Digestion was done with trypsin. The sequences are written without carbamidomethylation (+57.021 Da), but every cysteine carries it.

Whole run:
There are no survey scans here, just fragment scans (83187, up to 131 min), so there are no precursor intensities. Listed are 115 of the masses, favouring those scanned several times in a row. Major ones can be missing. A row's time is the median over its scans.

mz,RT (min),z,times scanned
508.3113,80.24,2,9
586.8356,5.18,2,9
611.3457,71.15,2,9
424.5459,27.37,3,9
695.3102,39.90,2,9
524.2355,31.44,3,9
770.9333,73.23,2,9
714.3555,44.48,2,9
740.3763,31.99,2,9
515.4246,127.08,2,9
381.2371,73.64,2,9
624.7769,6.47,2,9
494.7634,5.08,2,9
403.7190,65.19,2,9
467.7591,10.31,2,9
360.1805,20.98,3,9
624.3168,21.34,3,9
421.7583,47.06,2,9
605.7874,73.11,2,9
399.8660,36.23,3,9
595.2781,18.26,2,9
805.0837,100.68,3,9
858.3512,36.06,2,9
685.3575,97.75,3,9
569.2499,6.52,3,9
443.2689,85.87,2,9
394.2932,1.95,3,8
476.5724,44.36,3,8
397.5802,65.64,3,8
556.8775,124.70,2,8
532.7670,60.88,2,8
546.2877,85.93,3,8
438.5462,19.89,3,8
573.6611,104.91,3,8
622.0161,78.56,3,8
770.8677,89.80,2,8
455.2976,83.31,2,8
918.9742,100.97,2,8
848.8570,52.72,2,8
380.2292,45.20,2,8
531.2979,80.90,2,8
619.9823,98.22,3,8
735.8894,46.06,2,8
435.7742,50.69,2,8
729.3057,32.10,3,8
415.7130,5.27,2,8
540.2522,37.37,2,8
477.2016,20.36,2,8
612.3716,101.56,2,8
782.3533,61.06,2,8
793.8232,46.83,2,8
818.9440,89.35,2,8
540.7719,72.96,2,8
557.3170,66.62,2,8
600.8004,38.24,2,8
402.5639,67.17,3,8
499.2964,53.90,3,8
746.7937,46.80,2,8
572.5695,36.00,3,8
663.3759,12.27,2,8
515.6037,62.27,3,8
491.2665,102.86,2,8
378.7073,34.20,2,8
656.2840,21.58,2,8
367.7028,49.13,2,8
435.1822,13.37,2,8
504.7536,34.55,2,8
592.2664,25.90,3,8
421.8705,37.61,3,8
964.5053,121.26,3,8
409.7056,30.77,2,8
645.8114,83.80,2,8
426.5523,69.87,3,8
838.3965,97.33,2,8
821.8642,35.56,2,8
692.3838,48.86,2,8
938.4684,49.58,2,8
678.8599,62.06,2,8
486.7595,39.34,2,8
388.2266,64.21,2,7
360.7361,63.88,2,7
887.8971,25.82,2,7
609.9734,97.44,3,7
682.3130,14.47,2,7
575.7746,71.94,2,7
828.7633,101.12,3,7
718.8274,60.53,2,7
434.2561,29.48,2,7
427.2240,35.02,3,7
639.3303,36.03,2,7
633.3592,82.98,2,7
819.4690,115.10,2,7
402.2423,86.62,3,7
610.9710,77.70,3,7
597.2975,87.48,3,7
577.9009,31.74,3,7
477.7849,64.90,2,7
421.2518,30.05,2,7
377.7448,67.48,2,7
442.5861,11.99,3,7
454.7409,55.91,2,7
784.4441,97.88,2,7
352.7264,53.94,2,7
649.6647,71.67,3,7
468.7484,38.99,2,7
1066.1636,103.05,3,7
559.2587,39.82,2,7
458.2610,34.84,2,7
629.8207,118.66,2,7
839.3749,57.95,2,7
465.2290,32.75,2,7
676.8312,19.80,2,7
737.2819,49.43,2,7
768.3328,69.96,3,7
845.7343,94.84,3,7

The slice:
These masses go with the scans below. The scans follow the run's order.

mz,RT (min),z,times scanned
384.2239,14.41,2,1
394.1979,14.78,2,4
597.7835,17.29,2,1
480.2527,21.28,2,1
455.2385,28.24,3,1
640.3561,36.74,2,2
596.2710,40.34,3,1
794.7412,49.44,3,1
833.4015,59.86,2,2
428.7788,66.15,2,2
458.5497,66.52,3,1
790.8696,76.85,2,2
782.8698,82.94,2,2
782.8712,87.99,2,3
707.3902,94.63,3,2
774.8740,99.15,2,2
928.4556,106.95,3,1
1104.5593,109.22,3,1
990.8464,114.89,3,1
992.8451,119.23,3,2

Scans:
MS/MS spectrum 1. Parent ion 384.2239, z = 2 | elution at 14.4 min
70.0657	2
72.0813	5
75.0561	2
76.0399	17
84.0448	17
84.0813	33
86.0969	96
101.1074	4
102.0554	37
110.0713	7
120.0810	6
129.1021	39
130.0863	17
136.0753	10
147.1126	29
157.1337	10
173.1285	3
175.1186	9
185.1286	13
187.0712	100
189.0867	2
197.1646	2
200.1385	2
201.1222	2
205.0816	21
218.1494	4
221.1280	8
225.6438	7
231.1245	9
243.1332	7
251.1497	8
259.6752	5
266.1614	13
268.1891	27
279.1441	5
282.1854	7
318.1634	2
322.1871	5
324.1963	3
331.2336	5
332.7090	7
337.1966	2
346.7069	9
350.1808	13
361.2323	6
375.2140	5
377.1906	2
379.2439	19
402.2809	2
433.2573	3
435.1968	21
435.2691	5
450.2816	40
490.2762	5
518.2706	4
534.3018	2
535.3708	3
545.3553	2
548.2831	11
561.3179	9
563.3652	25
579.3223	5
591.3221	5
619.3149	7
Top candidate: KHIAIEG (0.90)
Peaks accounted for:
| m/z | ion |
|---|---|
| 76.0399 | y1 |
| 84.0448 | imm E-H2O |
| 84.0813 | imm K-NH3 |
| 86.0969 | imm L/I |
| 101.1074 | a1 |
| 102.0554 | imm E |
| 110.0713 | imm H |
| 157.1337 | int. IA-CO |
| 185.1286 | int. IA |
| 187.0712 | y2-H2O |
| 205.0816 | y2 |
| 225.6438 | b4^2+ |
| 243.1332 | int. IE |
| 251.1497 | int. HI |
| 266.1614 | b2 |
| 282.1854 | b5^2+ |
| 318.1634 | y3 |
| 322.1871 | int. HIA |
| 346.7069 | b6^2+ |
| 361.2323 | b3-H2O |
| 375.2140 | parent-H2O^2+ |
| 379.2439 | b3 |
| 433.2573 | b4-NH3 |
| 435.2691 | int. HIAI |
| 450.2816 | b4 |
| 535.3708 | a5 |
| 545.3553 | b5-H2O |
| 563.3652 | b5 |

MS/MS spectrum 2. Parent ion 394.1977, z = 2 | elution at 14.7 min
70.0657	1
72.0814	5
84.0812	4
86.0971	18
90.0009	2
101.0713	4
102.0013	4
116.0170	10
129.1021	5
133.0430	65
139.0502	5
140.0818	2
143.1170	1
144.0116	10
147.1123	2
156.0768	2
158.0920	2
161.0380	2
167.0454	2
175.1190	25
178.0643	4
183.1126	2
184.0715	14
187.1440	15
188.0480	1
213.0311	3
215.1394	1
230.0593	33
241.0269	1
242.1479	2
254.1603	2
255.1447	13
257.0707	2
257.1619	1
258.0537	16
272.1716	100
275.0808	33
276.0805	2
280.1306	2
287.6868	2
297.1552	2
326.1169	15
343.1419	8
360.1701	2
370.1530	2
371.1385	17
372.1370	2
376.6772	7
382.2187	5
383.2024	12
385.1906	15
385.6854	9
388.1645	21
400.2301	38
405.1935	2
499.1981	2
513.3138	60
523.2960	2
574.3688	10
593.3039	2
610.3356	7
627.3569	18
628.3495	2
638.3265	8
Top candidate: no peptide assigned

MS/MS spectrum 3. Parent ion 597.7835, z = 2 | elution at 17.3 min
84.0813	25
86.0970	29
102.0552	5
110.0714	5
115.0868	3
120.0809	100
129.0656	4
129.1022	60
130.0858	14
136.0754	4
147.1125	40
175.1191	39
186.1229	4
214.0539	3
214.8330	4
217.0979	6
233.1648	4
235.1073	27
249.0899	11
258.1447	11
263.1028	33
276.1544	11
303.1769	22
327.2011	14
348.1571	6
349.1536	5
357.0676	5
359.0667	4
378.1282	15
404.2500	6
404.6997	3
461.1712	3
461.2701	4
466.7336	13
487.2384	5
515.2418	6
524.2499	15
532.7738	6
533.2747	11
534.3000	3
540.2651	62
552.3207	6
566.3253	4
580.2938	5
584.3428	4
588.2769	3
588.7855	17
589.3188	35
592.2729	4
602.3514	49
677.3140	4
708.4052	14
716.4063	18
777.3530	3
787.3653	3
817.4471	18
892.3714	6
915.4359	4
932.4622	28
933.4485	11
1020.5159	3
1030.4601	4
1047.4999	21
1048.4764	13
Top candidate: FDDTNPTKEK (0.99)
Peaks accounted for:
| m/z | ion |
|---|---|
| 84.0813 | imm K-NH3 |
| 102.0552 | imm E |
| 120.0809 | imm F |
| 129.1022 | y1-H2O |
| 130.0858 | y1-NH3 |
| 147.1125 | y1 |
| 235.1073 | a2 |
| 258.1447 | y2-H2O |
| 263.1028 | b2 |
| 276.1544 | y2 |
| 327.2011 | int. PTK |
| 378.1282 | b3 |
| 404.2500 | y3 |
| 461.1712 | b4-H2O |
| 466.7336 | y8^2+ |
| 515.2418 | y9-H2O^2+ |
| 524.2499 | y9^2+ |
| 584.3428 | y5-H2O |
| 588.7855 | parent-H2O^2+ |
| 602.3514 | y5 |
| 716.4063 | y6 |
| 817.4471 | y7 |
| 915.4359 | y8-NH3 |
| 932.4622 | y8 |
| 1030.4601 | b9-H2O |
| 1047.4999 | y9 |
| 1048.4764 | b9 |

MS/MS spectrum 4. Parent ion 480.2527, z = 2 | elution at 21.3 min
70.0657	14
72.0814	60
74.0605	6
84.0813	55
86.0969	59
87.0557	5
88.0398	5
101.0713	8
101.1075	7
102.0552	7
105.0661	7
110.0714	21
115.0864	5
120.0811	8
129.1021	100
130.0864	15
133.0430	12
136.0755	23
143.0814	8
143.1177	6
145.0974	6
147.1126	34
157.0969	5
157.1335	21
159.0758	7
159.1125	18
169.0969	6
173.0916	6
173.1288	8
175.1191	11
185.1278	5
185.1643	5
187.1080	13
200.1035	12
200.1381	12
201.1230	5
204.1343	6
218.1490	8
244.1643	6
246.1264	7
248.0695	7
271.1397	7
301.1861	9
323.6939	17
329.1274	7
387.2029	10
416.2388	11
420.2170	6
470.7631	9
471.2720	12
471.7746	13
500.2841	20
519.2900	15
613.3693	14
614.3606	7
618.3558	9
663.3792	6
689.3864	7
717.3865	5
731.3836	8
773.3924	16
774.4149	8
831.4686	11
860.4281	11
Top candidate: VSCIAQGPK (0.99)
Peaks accounted for:
| m/z | ion |
|---|---|
| 70.0657 | imm P |
| 72.0814 | imm V |
| 84.0813 | imm K-NH3 |
| 86.0969 | imm L/I |
| 101.0713 | imm Q |
| 101.1075 | imm K |
| 129.1021 | y1-H2O |
| 130.0864 | y1-NH3 |
| 133.0430 | imm C(cam) |
| 147.1126 | y1 |
| 159.1125 | a2 |
| 169.0969 | b2-H2O |
| 187.1080 | b2 |
| 244.1643 | y2 |
| 301.1861 | y3 |
| 329.1274 | b3-H2O |
| 387.2029 | y7^2+ |
| 500.2841 | y5 |
| 613.3693 | y6 |
| 773.3924 | y7 |
| 860.4281 | y8 |
Likely co-fragmented peptide: AAGAAVVSTGR (2+, m/z 480.27): b2 143.0814, y1 175.1191, b3 200.1035, b4 271.1397, y4 420.2170, y5 519.2900, y6 618.3558

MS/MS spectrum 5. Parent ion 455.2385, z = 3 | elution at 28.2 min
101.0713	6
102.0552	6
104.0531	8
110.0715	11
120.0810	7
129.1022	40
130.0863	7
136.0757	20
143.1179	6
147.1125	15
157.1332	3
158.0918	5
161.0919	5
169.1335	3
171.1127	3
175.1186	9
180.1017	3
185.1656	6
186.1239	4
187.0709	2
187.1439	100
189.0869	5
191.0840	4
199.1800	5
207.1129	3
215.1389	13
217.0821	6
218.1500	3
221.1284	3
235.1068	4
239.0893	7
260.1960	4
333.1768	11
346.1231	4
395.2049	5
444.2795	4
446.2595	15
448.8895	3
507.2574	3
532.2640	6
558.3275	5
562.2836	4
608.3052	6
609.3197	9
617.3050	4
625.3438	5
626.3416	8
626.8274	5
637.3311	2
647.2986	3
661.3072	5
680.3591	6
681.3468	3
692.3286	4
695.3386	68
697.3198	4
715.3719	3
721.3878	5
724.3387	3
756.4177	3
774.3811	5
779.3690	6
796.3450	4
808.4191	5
Top candidate: KTDEIIEHYGR at M+3 (0.80)
Peaks accounted for:
| m/z | ion |
|---|---|
| 102.0552 | imm E |
| 110.0715 | imm H |
| 136.0757 | imm Y |
| 158.0918 | y1-NH3 |
| 175.1186 | y1 |
| 395.2049 | y3 |
| 532.2640 | y4 |
| 661.3072 | y5 |

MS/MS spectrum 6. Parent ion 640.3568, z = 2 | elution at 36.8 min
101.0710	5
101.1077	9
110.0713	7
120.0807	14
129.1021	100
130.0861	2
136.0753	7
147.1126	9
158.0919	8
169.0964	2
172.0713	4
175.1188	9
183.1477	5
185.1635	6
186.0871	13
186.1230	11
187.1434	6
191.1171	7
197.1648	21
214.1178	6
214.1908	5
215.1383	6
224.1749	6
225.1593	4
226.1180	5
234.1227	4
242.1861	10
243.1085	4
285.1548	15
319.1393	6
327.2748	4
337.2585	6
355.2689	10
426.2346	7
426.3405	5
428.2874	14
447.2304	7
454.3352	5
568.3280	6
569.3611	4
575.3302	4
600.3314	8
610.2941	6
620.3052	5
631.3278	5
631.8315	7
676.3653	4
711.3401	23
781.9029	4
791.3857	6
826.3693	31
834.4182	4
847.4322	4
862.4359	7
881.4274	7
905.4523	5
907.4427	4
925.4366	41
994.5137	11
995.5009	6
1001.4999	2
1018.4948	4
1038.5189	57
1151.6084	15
Top candidate: KIIVDTYGGTGR (0.99)
Peaks accounted for:
| m/z | ion |
|---|---|
| 101.1077 | a1 |
| 136.0753 | imm Y |
| 158.0919 | y1-NH3 |
| 175.1188 | y1 |
| 214.1908 | a2 |
| 224.1749 | b2-H2O |
| 225.1593 | b2-NH3 |
| 242.1861 | b2 |
| 327.2748 | a3 |
| 337.2585 | b3-H2O |
| 355.2689 | b3 |
| 426.3405 | a4 |
| 447.2304 | y5 |
| 454.3352 | b4 |
| 569.3611 | b5 |
| 610.2941 | y6 |
| 711.3401 | y7 |
| 826.3693 | y8 |
| 925.4366 | y9 |
| 1038.5189 | y10 |
| 1151.6084 | y11 |

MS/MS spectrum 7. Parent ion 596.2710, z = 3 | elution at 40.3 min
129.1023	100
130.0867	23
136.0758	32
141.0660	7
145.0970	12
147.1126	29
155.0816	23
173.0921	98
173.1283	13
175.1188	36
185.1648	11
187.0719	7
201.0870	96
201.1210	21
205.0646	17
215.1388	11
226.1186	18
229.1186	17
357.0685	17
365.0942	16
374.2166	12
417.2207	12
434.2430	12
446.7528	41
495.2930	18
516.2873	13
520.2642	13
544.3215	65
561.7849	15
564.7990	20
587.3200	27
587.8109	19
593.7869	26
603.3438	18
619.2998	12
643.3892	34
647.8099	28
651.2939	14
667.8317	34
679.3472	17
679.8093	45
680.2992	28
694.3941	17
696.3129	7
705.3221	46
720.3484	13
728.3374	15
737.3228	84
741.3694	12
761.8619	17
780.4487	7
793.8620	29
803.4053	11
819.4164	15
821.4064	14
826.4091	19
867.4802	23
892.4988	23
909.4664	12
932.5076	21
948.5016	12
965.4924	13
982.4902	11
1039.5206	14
Top candidate: AEIDGDM(+15.99)GDSHVGLQAR (0.99)
Peaks accounted for:
| m/z | ion |
|---|---|
| 173.0921 | a2 |
| 175.1188 | y1 |
| 201.0870 | b2 |
| 205.0646 | int. M(+15.99)G |
| 229.1186 | int. ID |
| 374.2166 | y3 |
| 434.2430 | y8^2+ |
| 520.2642 | y10^2+ |
| 544.3215 | y5 |
| 561.7849 | y11-CH4SO^2+ |
| 593.7869 | y11^2+ |
| 619.2998 | y12-CH4SO^2+ |
| 643.3892 | y6 |
| 647.8099 | y13-CH4SO^2+ |
| 651.2939 | y12^2+ |
| 679.8093 | y13^2+ |
| 705.3221 | y14-CH4SO^2+ |
| 737.3228 | y14^2+ |
| 761.8619 | y15-CH4SO^2+ |
| 780.4487 | y7 |
| 793.8620 | y15^2+ |
| 867.4802 | y8 |
| 965.4924 | y9-NH3 |
| 1039.5206 | y10 |

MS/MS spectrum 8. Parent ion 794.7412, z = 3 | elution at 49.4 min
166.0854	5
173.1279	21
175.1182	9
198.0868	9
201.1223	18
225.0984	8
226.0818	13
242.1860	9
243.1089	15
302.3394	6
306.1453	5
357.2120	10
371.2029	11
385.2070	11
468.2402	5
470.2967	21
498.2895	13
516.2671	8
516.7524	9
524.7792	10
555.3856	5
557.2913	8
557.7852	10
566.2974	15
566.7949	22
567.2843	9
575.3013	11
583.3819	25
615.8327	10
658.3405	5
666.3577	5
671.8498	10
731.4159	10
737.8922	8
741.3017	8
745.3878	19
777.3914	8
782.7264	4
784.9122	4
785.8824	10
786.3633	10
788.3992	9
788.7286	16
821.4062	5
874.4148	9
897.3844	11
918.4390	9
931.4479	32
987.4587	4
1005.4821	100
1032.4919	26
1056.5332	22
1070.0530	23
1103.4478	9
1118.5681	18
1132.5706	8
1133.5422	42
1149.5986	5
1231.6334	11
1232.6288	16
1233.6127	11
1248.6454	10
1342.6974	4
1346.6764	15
Top candidate: QNPDRPINLTVTTGESSSLHSK at M+1 (0.99)
Peaks accounted for:
| m/z | ion |
|---|---|
| 173.1279 | int. TV-CO |
| 201.1223 | int. TV |
| 225.0984 | b2-H2O |
| 226.0818 | b2-NH3 |
| 243.1089 | b2 |
| 306.1453 | b5^2+ |
| 371.2029 | y3 |
| 468.2402 | b8^2+ |
| 516.2671 | b9-NH3^2+ |
| 516.7524 | y10^2+ |
| 524.7792 | b9^2+ |
| 566.2974 | b10-H2O^2+ |
| 566.7949 | b10-NH3^2+ |
| 567.2843 | y11^2+ |
| 575.3013 | b10^2+ |
| 615.8327 | b11-H2O^2+ |
| 658.3405 | y6 |
| 666.3577 | b12-H2O^2+ |
| 745.3878 | y7 |
| 788.3992 | parent-H2O^3+ |
| 788.7286 | parent-NH3^3+ |
| 874.4148 | y8 |
| 918.4390 | b8-NH3 |
| 931.4479 | y9 |
| 1032.4919 | y10 |
| 1070.0530 | y20^2+ |
| 1118.5681 | y21-NH3^2+ |
| 1132.5706 | b10-NH3 |
| 1133.5422 | y11 |
| 1149.5986 | b10 |
| 1231.6334 | b11-NH3 |
| 1232.6288 | y12 |
| 1248.6454 | b11 |

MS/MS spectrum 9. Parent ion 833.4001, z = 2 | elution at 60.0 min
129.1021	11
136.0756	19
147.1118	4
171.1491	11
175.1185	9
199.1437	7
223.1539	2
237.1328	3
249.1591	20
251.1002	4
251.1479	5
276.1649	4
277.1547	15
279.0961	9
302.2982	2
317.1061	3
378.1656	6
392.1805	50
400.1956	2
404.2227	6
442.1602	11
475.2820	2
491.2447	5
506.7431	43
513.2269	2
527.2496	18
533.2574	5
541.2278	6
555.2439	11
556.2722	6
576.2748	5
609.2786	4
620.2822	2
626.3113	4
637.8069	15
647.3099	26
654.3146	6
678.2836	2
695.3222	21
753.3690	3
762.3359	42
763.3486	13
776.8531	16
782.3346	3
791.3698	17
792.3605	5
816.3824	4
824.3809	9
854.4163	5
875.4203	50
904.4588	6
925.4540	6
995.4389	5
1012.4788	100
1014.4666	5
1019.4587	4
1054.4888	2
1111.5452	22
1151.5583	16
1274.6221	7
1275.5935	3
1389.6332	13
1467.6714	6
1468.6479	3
Top candidate: VVSDNPEATYDTLNK (0.90)
Peaks accounted for:
| m/z | ion |
|---|---|
| 129.1021 | y1-H2O |
| 136.0756 | imm Y |
| 147.1118 | y1 |
| 171.1491 | a2 |
| 199.1437 | b2 |
| 475.2820 | y4 |
| 576.2748 | y10^2+ |
| 753.3690 | y6 |
| 824.3809 | parent-H2O^2+ |
| 854.4163 | y7 |
| 925.4540 | y8 |
| 1054.4888 | y9 |
| 1151.5583 | y10 |
| 1467.6714 | y13 |

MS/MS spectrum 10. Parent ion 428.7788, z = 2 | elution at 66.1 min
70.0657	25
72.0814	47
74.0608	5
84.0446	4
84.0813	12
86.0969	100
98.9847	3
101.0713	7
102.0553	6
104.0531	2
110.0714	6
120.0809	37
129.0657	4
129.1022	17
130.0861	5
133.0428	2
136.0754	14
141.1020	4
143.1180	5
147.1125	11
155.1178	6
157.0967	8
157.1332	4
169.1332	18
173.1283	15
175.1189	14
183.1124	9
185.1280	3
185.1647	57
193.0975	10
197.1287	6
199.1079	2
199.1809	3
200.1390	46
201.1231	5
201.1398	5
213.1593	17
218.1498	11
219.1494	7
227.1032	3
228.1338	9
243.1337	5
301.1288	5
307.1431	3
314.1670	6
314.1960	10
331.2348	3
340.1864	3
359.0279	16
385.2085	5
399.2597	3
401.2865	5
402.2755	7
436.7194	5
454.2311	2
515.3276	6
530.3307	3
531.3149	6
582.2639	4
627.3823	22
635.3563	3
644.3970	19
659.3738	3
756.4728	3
Top candidate: none found

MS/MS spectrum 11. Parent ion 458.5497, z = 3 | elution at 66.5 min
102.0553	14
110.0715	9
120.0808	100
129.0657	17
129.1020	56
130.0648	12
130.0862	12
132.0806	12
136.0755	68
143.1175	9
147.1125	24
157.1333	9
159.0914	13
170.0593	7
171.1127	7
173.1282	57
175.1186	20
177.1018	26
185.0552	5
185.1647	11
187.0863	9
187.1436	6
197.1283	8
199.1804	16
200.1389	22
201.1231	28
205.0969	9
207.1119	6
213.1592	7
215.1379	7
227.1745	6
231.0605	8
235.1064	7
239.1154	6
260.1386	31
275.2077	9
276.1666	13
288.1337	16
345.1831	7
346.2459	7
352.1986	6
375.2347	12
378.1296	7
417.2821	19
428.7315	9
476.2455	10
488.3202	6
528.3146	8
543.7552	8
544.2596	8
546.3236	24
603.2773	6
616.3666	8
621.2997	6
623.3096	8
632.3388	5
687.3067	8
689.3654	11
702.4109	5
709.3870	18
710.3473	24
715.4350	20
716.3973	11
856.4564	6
Top candidate: TWDDFYEAAKK (0.99)
Peaks accounted for:
| m/z | ion |
|---|---|
| 102.0553 | imm E |
| 120.0808 | imm F |
| 129.1020 | y1-H2O |
| 130.0862 | y1-NH3 |
| 136.0755 | imm Y |
| 147.1125 | y1 |
| 159.0914 | imm W |
| 260.1386 | a2 |
| 275.2077 | y2 |
| 288.1337 | b2 |
| 346.2459 | y3 |
| 378.1296 | int. DDF |
| 417.2821 | y4 |
| 428.7315 | y7^2+ |
| 528.3146 | y5-H2O |
| 543.7552 | y9^2+ |
| 544.2596 | y9^2+ isotope |
| 546.3236 | y5 |
| 709.3870 | y6 |
| 856.4564 | y7 |

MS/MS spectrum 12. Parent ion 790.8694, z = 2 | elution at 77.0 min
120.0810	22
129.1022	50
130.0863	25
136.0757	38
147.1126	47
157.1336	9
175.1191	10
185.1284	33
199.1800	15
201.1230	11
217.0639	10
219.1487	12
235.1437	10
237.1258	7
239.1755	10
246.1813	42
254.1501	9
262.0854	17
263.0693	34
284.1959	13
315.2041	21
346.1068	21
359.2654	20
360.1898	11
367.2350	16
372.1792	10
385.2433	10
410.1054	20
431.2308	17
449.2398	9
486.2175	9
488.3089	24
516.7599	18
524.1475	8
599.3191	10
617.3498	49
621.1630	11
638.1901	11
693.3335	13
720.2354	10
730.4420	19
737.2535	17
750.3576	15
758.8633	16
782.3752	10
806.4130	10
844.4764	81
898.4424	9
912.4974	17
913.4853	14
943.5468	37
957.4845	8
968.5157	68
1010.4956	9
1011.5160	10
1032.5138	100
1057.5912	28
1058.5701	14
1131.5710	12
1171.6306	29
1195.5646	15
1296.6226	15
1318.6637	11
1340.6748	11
Top candidate: M(+15.99)DM(+15.99)NNVNIEEIVK (0.99)
Peaks accounted for:
| m/z | ion |
|---|---|
| 129.1022 | y1-H2O |
| 130.0863 | y1-NH3 |
| 147.1126 | y1 |
| 246.1813 | y2 |
| 263.0693 | b2 |
| 346.1068 | b3-CH4SO |
| 359.2654 | y3 |
| 372.1792 | int. IEE |
| 410.1054 | b3 |
| 486.2175 | int. NIEE |
| 488.3089 | y4 |
| 524.1475 | b4 |
| 617.3498 | y5 |
| 621.1630 | b5-NH3 |
| 638.1901 | b5 |
| 720.2354 | b6-NH3 |
| 737.2535 | b6 |
| 758.8633 | parent-CH4SO^2+ |
| 844.4764 | y7 |
| 943.5468 | y8 |
| 1057.5912 | y9 |
| 1171.6306 | y10 |
| 1318.6637 | y11 |

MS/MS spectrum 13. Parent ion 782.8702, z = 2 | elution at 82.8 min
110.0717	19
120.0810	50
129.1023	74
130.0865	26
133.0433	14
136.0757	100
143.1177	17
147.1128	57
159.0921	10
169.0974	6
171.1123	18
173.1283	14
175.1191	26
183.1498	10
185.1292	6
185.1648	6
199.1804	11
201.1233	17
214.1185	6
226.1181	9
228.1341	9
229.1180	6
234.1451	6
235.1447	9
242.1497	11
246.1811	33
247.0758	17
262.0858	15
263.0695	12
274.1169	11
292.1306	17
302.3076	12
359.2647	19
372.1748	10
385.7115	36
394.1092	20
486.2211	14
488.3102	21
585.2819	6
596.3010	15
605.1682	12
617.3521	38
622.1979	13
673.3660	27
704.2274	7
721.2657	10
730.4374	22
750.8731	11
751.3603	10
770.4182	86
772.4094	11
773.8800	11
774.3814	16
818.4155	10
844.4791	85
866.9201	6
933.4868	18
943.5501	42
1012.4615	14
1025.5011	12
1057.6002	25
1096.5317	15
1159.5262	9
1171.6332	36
Against scan 12, the neutral mass is about 16.00 Da lighter. Shared peaks include that scan's y2, y3, y4, y5, y7, y8, y9 and y10. Shifted by that mass: that scan's b2 to 247.0758, b3 to 394.1092, b5 to 622.1979, b6 to 721.2657.
Top candidate: MDM(+15.99)NNVNIEEIVK (0.60); alternatively M(+15.99)DMNNVNIEEIVK (0.40)
The doubt is over which residue is modified.
Peaks accounted for (top candidate):
| m/z | ion |
|---|---|
| 129.1023 | y1-H2O |
| 130.0865 | y1-NH3 |
| 147.1128 | y1 |
| 246.1811 | y2 |
| 247.0758 | b2 |
| 359.2647 | y3 |
| 372.1748 | int. IEE |
| 394.1092 | b3 |
| 486.2211 | int. NIEE |
| 488.3102 | y4 |
| 605.1682 | b5-NH3 |
| 617.3521 | y5 |
| 622.1979 | b5 |
| 721.2657 | b6 |
| 730.4374 | y6 |
| 750.8731 | parent-CH4SO^2+ |
| 844.4791 | y7 |
| 943.5501 | y8 |
| 1057.6002 | y9 |
| 1171.6332 | y10 |

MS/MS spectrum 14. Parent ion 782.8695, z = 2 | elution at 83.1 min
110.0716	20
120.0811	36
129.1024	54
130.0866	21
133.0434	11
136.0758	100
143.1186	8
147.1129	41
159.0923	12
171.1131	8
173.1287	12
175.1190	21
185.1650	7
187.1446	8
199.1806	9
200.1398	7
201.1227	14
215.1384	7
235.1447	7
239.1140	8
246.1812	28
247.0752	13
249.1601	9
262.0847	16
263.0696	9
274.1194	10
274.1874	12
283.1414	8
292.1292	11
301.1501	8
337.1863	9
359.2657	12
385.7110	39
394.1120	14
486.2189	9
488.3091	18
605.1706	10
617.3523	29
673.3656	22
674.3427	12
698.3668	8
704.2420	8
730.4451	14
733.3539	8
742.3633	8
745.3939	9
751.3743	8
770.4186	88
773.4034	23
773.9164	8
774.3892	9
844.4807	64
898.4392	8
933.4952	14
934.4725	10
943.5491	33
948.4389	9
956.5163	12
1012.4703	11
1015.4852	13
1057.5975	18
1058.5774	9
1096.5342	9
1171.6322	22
Relative to scan 12, this peptide measures about 16.00 Da lighter. Shared peaks include that scan's y2, y3, y4, y5, y7, y8, y9 and y10. Moved by the same mass: scan 12's b2 to 247.0752, b3 to 394.1120.
Top candidate: MDM(+15.99)NNVNIEEIVK (0.80); alternatively M(+15.99)DMNNVNIEEIVK (0.15)
The doubt is over which residue is modified.
Peaks accounted for (top candidate):
| m/z | ion |
|---|---|
| 129.1024 | y1-H2O |
| 130.0866 | y1-NH3 |
| 147.1129 | y1 |
| 246.1812 | y2 |
| 247.0752 | b2 |
| 359.2657 | y3 |
| 394.1120 | b3 |
| 486.2189 | int. NIEE |
| 488.3091 | y4 |
| 605.1706 | b5-NH3 |
| 617.3523 | y5 |
| 704.2420 | b6-NH3 |
| 730.4451 | y6 |
| 844.4807 | y7 |
| 943.5491 | y8 |
| 1057.5975 | y9 |
| 1171.6322 | y10 |

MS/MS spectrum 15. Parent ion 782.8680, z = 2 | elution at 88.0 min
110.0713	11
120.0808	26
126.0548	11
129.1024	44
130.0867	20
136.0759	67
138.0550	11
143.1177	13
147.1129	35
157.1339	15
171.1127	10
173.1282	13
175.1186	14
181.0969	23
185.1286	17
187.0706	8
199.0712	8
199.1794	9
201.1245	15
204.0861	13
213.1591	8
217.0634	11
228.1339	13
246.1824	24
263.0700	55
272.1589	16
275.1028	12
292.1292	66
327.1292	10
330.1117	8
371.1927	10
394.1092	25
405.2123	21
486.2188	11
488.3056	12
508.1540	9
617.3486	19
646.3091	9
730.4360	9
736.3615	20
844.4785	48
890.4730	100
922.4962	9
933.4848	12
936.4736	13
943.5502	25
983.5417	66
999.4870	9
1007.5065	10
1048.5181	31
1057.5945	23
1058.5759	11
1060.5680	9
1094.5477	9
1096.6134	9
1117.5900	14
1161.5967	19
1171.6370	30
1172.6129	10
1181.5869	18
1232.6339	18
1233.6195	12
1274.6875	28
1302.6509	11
Relative to scan 12, the neutral mass is about 16.00 Da lighter. Shared peaks include that scan's y1, y2, y4, y5, y7, y8, y9 and y10. Shifted by that mass: scan 12's b3 to 394.1092, b4 to 508.1540, y11 to 1302.6509.
Top candidate: M(+15.99)DMNNVNIEEIVK (0.98)
Peaks accounted for:
| m/z | ion |
|---|---|
| 129.1024 | y1-H2O |
| 130.0867 | y1-NH3 |
| 147.1129 | y1 |
| 199.0712 | b2-CH4SO |
| 246.1824 | y2 |
| 263.0700 | b2 |
| 330.1117 | b3-CH4SO |
| 394.1092 | b3 |
| 486.2188 | int. NIEE |
| 488.3056 | y4 |
| 508.1540 | b4 |
| 617.3486 | y5 |
| 730.4360 | y6 |
| 844.4785 | y7 |
| 943.5502 | y8 |
| 1057.5945 | y9 |
| 1171.6370 | y10 |
| 1302.6509 | y11 |

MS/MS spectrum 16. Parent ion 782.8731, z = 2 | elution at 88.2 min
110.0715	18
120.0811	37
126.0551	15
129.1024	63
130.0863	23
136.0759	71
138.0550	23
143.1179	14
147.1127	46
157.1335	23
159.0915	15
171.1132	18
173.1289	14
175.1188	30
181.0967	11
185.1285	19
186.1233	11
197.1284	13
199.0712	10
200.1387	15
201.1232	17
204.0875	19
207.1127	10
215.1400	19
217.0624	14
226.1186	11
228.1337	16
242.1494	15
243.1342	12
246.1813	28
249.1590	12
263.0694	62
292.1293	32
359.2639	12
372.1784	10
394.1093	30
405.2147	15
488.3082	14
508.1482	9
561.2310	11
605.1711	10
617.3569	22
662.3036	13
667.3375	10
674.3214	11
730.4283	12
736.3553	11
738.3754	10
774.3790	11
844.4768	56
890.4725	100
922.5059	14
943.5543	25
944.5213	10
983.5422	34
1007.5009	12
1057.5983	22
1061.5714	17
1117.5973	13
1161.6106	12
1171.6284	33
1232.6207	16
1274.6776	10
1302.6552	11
Same precursor as scan 15 and at about the same time. Recurring here: that scan's y4, y5, y6, y7, y8, y9, y10 and y11.
Top candidate: M(+15.99)DMNNVNIEEIVK (0.98)
Peaks accounted for:
| m/z | ion |
|---|---|
| 129.1024 | y1-H2O |
| 130.0863 | y1-NH3 |
| 147.1127 | y1 |
| 199.0712 | b2-CH4SO |
| 246.1813 | y2 |
| 263.0694 | b2 |
| 359.2639 | y3 |
| 372.1784 | int. IEE |
| 394.1093 | b3 |
| 488.3082 | y4 |
| 508.1482 | b4 |
| 605.1711 | b5-NH3 |
| 617.3569 | y5 |
| 730.4283 | y6 |
| 844.4768 | y7 |
| 943.5543 | y8 |
| 1057.5983 | y9 |
| 1171.6284 | y10 |
| 1302.6552 | y11 |

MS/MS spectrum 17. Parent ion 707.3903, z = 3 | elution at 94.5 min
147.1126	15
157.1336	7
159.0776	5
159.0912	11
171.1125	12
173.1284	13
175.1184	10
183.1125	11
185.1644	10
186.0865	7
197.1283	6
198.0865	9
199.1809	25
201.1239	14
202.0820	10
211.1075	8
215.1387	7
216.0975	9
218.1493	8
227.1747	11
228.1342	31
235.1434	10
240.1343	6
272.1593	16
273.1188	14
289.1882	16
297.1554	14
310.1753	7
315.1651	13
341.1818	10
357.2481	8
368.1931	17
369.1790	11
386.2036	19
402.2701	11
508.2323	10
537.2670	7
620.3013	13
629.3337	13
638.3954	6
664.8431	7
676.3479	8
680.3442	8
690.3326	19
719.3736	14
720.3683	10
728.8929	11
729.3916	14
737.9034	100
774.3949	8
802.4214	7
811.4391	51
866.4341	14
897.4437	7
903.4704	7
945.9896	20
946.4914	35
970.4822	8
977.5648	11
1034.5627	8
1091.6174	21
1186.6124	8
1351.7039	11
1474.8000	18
Top candidate: LNSAVFPGLQ(+0.98)GGPLEHVIAAK at M+1 (0.75); alternatively LNSAVFPGLQGGPLEHVIAAK at M+2 (0.10)
The 1 Da shift has two readings: isotope or deamidation.
Peaks accounted for (top candidate):
| m/z | ion |
|---|---|
| 147.1126 | y1 |
| 201.1239 | y2-NH3 |
| 211.1075 | b2-NH3 |
| 218.1493 | y2 |
| 228.1342 | b2 |
| 272.1593 | y3-NH3 |
| 273.1188 | int. NSA |
| 289.1882 | y3 |
| 297.1554 | b3-H2O |
| 315.1651 | b3 |
| 368.1931 | b4-H2O |
| 369.1790 | b4-NH3 |
| 386.2036 | b4 |
| 402.2701 | y4 |
| 638.3954 | y6 |
| 729.3916 | b7 |
| 1091.6174 | y11 |

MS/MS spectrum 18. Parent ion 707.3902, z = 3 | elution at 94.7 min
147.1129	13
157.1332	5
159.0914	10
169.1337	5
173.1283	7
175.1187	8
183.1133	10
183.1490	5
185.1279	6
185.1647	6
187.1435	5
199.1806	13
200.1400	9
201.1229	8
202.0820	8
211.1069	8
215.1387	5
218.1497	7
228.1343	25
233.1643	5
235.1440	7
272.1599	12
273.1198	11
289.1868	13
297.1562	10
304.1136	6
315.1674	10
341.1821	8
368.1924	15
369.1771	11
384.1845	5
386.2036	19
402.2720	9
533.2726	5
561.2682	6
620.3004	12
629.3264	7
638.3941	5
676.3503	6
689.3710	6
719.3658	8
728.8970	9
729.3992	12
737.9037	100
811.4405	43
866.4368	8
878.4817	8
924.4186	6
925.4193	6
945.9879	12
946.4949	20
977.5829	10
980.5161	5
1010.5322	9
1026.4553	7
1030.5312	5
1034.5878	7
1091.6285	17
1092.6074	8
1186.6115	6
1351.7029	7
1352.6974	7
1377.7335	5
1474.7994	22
Top candidate: LNSAVFPGLQ(+0.98)GGPLEHVIAAK at M+1 (0.75); alternatively LNSAVFPGLQGGPLEHVIAAK at M+2 (0.15)
The 1 Da shift has two readings: isotope or deamidation.
Peaks accounted for (top candidate):
| m/z | ion |
|---|---|
| 147.1129 | y1 |
| 200.1400 | a2 |
| 201.1229 | y2-NH3 |
| 211.1069 | b2-NH3 |
| 218.1497 | y2 |
| 228.1343 | b2 |
| 272.1599 | y3-NH3 |
| 273.1198 | int. NSA |
| 289.1868 | y3 |
| 297.1562 | b3-H2O |
| 315.1674 | b3 |
| 368.1924 | b4-H2O |
| 369.1771 | b4-NH3 |
| 386.2036 | b4 |
| 402.2720 | y4 |
| 638.3941 | y6 |
| 729.3992 | b7 |
| 977.5829 | y9 |
| 1010.5322 | b10-H2O |
| 1034.5878 | y10 |
| 1091.6285 | y11 |
| 1352.6974 | b14 |

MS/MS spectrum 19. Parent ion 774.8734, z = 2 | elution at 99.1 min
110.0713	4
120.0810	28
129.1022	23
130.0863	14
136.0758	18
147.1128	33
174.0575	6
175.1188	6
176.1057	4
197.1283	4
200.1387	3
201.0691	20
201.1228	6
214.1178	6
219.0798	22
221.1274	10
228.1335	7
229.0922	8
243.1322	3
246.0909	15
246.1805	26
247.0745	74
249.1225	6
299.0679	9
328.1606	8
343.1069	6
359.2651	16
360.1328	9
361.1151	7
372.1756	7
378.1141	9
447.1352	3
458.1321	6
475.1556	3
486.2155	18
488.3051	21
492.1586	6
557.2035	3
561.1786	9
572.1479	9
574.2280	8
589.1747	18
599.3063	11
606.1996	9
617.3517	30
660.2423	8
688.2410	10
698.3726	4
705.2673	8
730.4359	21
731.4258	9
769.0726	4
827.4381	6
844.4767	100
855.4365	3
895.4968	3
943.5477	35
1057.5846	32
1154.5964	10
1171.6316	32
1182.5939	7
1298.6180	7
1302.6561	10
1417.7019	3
Compared with scan 15, this peptide measures about 15.99 Da lighter. The peaks in common include scan 15's y4, y5, y6, y7, y8, y9, y10 and y11. Moved by the same mass: that scan's b2 to 247.0745, b3 to 378.1141, b4 to 492.1586.
Top candidate: MDMNNVNIEEIVK (0.99)
Peaks accounted for:
| m/z | ion |
|---|---|
| 129.1022 | y1-H2O |
| 130.0863 | y1-NH3 |
| 147.1128 | y1 |
| 200.1387 | int. NI-CO |
| 214.1178 | int. NV |
| 219.0798 | a2 |
| 228.1335 | int. NI |
| 229.0922 | int. NN |
| 243.1322 | int. IE |
| 246.0909 | int. MN |
| 246.1805 | y2 |
| 247.0745 | b2 |
| 328.1606 | int. NNV |
| 359.2651 | y3 |
| 360.1328 | int. MNN |
| 361.1151 | int. DMN |
| 372.1756 | int. IEE |
| 378.1141 | b3 |
| 486.2155 | int. NIEE |
| 488.3051 | y4 |
| 492.1586 | b4 |
| 589.1747 | b5-NH3 |
| 606.1996 | b5 |
| 617.3517 | y5 |
| 688.2410 | b6-NH3 |
| 705.2673 | b6 |
| 730.4359 | y6 |
| 827.4381 | y7-NH3 |
| 844.4767 | y7 |
| 943.5477 | y8 |
| 1057.5846 | y9 |
| 1154.5964 | y10-NH3 |
| 1171.6316 | y10 |
| 1302.6561 | y11 |
| 1417.7019 | y12 |

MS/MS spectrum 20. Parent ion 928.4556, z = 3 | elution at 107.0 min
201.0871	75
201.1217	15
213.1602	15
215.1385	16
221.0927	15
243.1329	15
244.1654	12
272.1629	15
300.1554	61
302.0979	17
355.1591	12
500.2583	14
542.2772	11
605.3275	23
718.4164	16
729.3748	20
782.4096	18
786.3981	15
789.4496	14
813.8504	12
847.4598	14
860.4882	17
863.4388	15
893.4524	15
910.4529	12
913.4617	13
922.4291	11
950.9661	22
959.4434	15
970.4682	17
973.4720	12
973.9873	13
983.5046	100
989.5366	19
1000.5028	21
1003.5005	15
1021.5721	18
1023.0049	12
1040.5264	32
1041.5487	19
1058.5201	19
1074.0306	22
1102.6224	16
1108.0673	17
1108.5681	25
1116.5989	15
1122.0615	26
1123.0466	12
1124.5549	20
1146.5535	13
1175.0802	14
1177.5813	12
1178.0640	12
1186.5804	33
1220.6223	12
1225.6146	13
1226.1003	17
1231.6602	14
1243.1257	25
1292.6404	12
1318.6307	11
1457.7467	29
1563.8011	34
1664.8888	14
Top candidate: YGITTTFVDVDNPEEIEAAIKDNTK (0.99)
Peaks accounted for:
| m/z | ion |
|---|---|
| 221.0927 | b2 |
| 272.1629 | int. GIT |
| 605.3275 | y5 |
| 718.4164 | y6 |
| 729.3748 | y13^2+ |
| 786.3981 | y14^2+ |
| 789.4496 | y7 |
| 860.4882 | y8 |
| 893.4524 | y16^2+ |
| 950.9661 | y17^2+ |
| 989.5366 | y9 |
| 1000.5028 | y18^2+ |
| 1074.0306 | y19^2+ |
| 1102.6224 | y10 |
| 1124.5549 | y20^2+ |
| 1175.0802 | y21^2+ |
| 1225.6146 | y22^2+ |
| 1231.6602 | y11 |
| 1457.7467 | y13 |

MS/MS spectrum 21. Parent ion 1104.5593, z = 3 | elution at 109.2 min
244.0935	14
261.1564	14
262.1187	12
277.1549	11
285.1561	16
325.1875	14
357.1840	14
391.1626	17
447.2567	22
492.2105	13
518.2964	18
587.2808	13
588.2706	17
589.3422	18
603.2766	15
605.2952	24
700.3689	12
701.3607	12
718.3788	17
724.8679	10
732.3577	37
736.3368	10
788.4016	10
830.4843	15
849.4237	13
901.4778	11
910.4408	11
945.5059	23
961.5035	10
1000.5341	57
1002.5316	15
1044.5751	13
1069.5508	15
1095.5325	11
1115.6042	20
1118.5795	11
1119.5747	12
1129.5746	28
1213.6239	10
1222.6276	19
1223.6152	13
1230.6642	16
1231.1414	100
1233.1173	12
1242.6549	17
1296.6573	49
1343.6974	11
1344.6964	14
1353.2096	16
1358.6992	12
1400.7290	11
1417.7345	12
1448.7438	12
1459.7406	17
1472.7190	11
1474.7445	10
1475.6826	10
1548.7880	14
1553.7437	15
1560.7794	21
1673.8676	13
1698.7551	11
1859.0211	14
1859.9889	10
Top candidate: VGQVTDYDKLTLDVFTN(+0.98)GTLEPDEAVSLAAK at M+1 (0.85); alternatively VGQVTDYDKLTLDVFTNGTLEPDEAVSLAAK at M+2 (0.05)
The 1 Da shift has two readings: isotope or deamidation.
Peaks accounted for (top candidate):
| m/z | ion |
|---|---|
| 285.1561 | b3 |
| 724.8679 | b13^2+ |
| 1000.5341 | y10 |
| 1119.5747 | b10 |
| 1129.5746 | y11 |
| 1242.6549 | y12 |
| 1343.6974 | y13 |
| 1344.6964 | y13 isotope |
| 1400.7290 | y14 |
| 1448.7438 | b13 |

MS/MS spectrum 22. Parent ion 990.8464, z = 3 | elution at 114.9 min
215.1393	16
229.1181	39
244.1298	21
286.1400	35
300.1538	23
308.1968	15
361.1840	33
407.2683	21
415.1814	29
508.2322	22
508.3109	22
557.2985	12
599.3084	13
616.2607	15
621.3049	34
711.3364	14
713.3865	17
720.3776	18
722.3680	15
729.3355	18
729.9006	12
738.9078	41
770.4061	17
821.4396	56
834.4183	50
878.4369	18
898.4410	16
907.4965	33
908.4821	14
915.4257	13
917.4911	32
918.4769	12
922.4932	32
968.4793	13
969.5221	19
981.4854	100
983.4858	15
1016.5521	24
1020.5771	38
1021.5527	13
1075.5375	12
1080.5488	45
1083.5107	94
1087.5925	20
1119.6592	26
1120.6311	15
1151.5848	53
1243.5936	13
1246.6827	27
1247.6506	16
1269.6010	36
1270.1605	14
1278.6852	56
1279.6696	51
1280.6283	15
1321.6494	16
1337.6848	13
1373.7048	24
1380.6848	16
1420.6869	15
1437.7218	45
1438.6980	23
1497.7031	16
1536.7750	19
Top candidate: DLGEPPLVTPSSQIVGTQAVFNVLM(+15.99)GER (0.50); alternatively DLGEPPLVTPSSQIVGTQAVFNVIM(+15.99)GER (0.50)
The I/L forms fit the peaks equally well.
Peaks accounted for (top candidate):
| m/z | ion |
|---|---|
| 229.1181 | b2 |
| 286.1400 | b3 |
| 300.1538 | int. LGE |
| 308.1968 | int. PPL |
| 361.1840 | y3 |
| 407.2683 | int. PPLV |
| 415.1814 | b4 |
| 508.3109 | int. PPLVT |
| 621.3049 | y5 |
| 720.3776 | y6 |
| 722.3680 | b7 |
| 821.4396 | b8 |
| 834.4183 | y7 |
| 922.4932 | b9 |
| 981.4854 | y8 |
| 1016.5521 | y9-CH4SO |
| 1075.5375 | y20^2+ |
| 1080.5488 | y9 |
| 1087.5925 | y10-CH4SO |
| 1151.5848 | y10 |
| 1246.6827 | y24-CH4SO^2+ |
| 1270.1605 | y24-NH3^2+ |
| 1278.6852 | y24^2+ |
| 1279.6696 | y11 |
| 1321.6494 | b13 |
| 1380.6848 | y12 |
| 1420.6869 | y13-NH3 |
| 1437.7218 | y13 |
| 1536.7750 | y14 |

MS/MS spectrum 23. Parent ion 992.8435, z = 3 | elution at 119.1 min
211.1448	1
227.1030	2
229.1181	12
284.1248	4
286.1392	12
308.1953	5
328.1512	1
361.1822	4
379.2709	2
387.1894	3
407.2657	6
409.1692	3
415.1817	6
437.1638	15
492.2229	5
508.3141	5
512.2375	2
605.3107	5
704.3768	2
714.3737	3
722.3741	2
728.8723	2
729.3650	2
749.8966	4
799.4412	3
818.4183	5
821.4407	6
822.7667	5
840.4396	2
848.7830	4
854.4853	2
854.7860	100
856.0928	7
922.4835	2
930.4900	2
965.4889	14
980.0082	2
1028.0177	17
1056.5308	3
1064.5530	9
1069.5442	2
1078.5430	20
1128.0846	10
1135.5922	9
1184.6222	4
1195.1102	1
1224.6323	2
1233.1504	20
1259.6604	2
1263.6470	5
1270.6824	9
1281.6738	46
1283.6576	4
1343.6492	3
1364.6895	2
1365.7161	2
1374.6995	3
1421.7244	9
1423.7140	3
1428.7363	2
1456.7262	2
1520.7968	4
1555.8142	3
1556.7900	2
Top candidate: unknown

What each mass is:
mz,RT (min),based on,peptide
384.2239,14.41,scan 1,KHIAIEG
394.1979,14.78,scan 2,not assigned
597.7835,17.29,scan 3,FDDTNPTKEK
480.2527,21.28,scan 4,VSCIAQGPK
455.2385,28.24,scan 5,KTDEIIEHYGR at M+3 (uncertain)
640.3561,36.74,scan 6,KIIVDTYGGTGR
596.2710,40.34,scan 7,AEIDGDM(+15.99)GDSHVGLQAR
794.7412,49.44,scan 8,QNPDRPINLTVTTGESSSLHSK at M+1
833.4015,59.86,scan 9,VVSDNPEATYDTLNK
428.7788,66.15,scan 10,not assigned
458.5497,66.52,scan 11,TWDDFYEAAKK
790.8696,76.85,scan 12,M(+15.99)DM(+15.99)NNVNIEEIVK
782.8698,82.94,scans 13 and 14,MDM(+15.99)NNVNIEEIVK (site uncertain)
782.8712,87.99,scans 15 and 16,M(+15.99)DMNNVNIEEIVK
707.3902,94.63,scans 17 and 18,LNSAVFPGLQ(+0.98)GGPLEHVIAAK at M+1 (uncertain)
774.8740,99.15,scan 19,MDMNNVNIEEIVK
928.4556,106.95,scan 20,YGITTTFVDVDNPEEIEAAIKDNTK
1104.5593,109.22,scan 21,VGQVTDYDKLTLDVFTN(+0.98)GTLEPDEAVSLAAK at M+1
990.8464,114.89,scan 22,DLGEPPLVTPSSQIVGTQAVFNVLM(+15.99)GER (I or L uncertain)
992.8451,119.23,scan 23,not assigned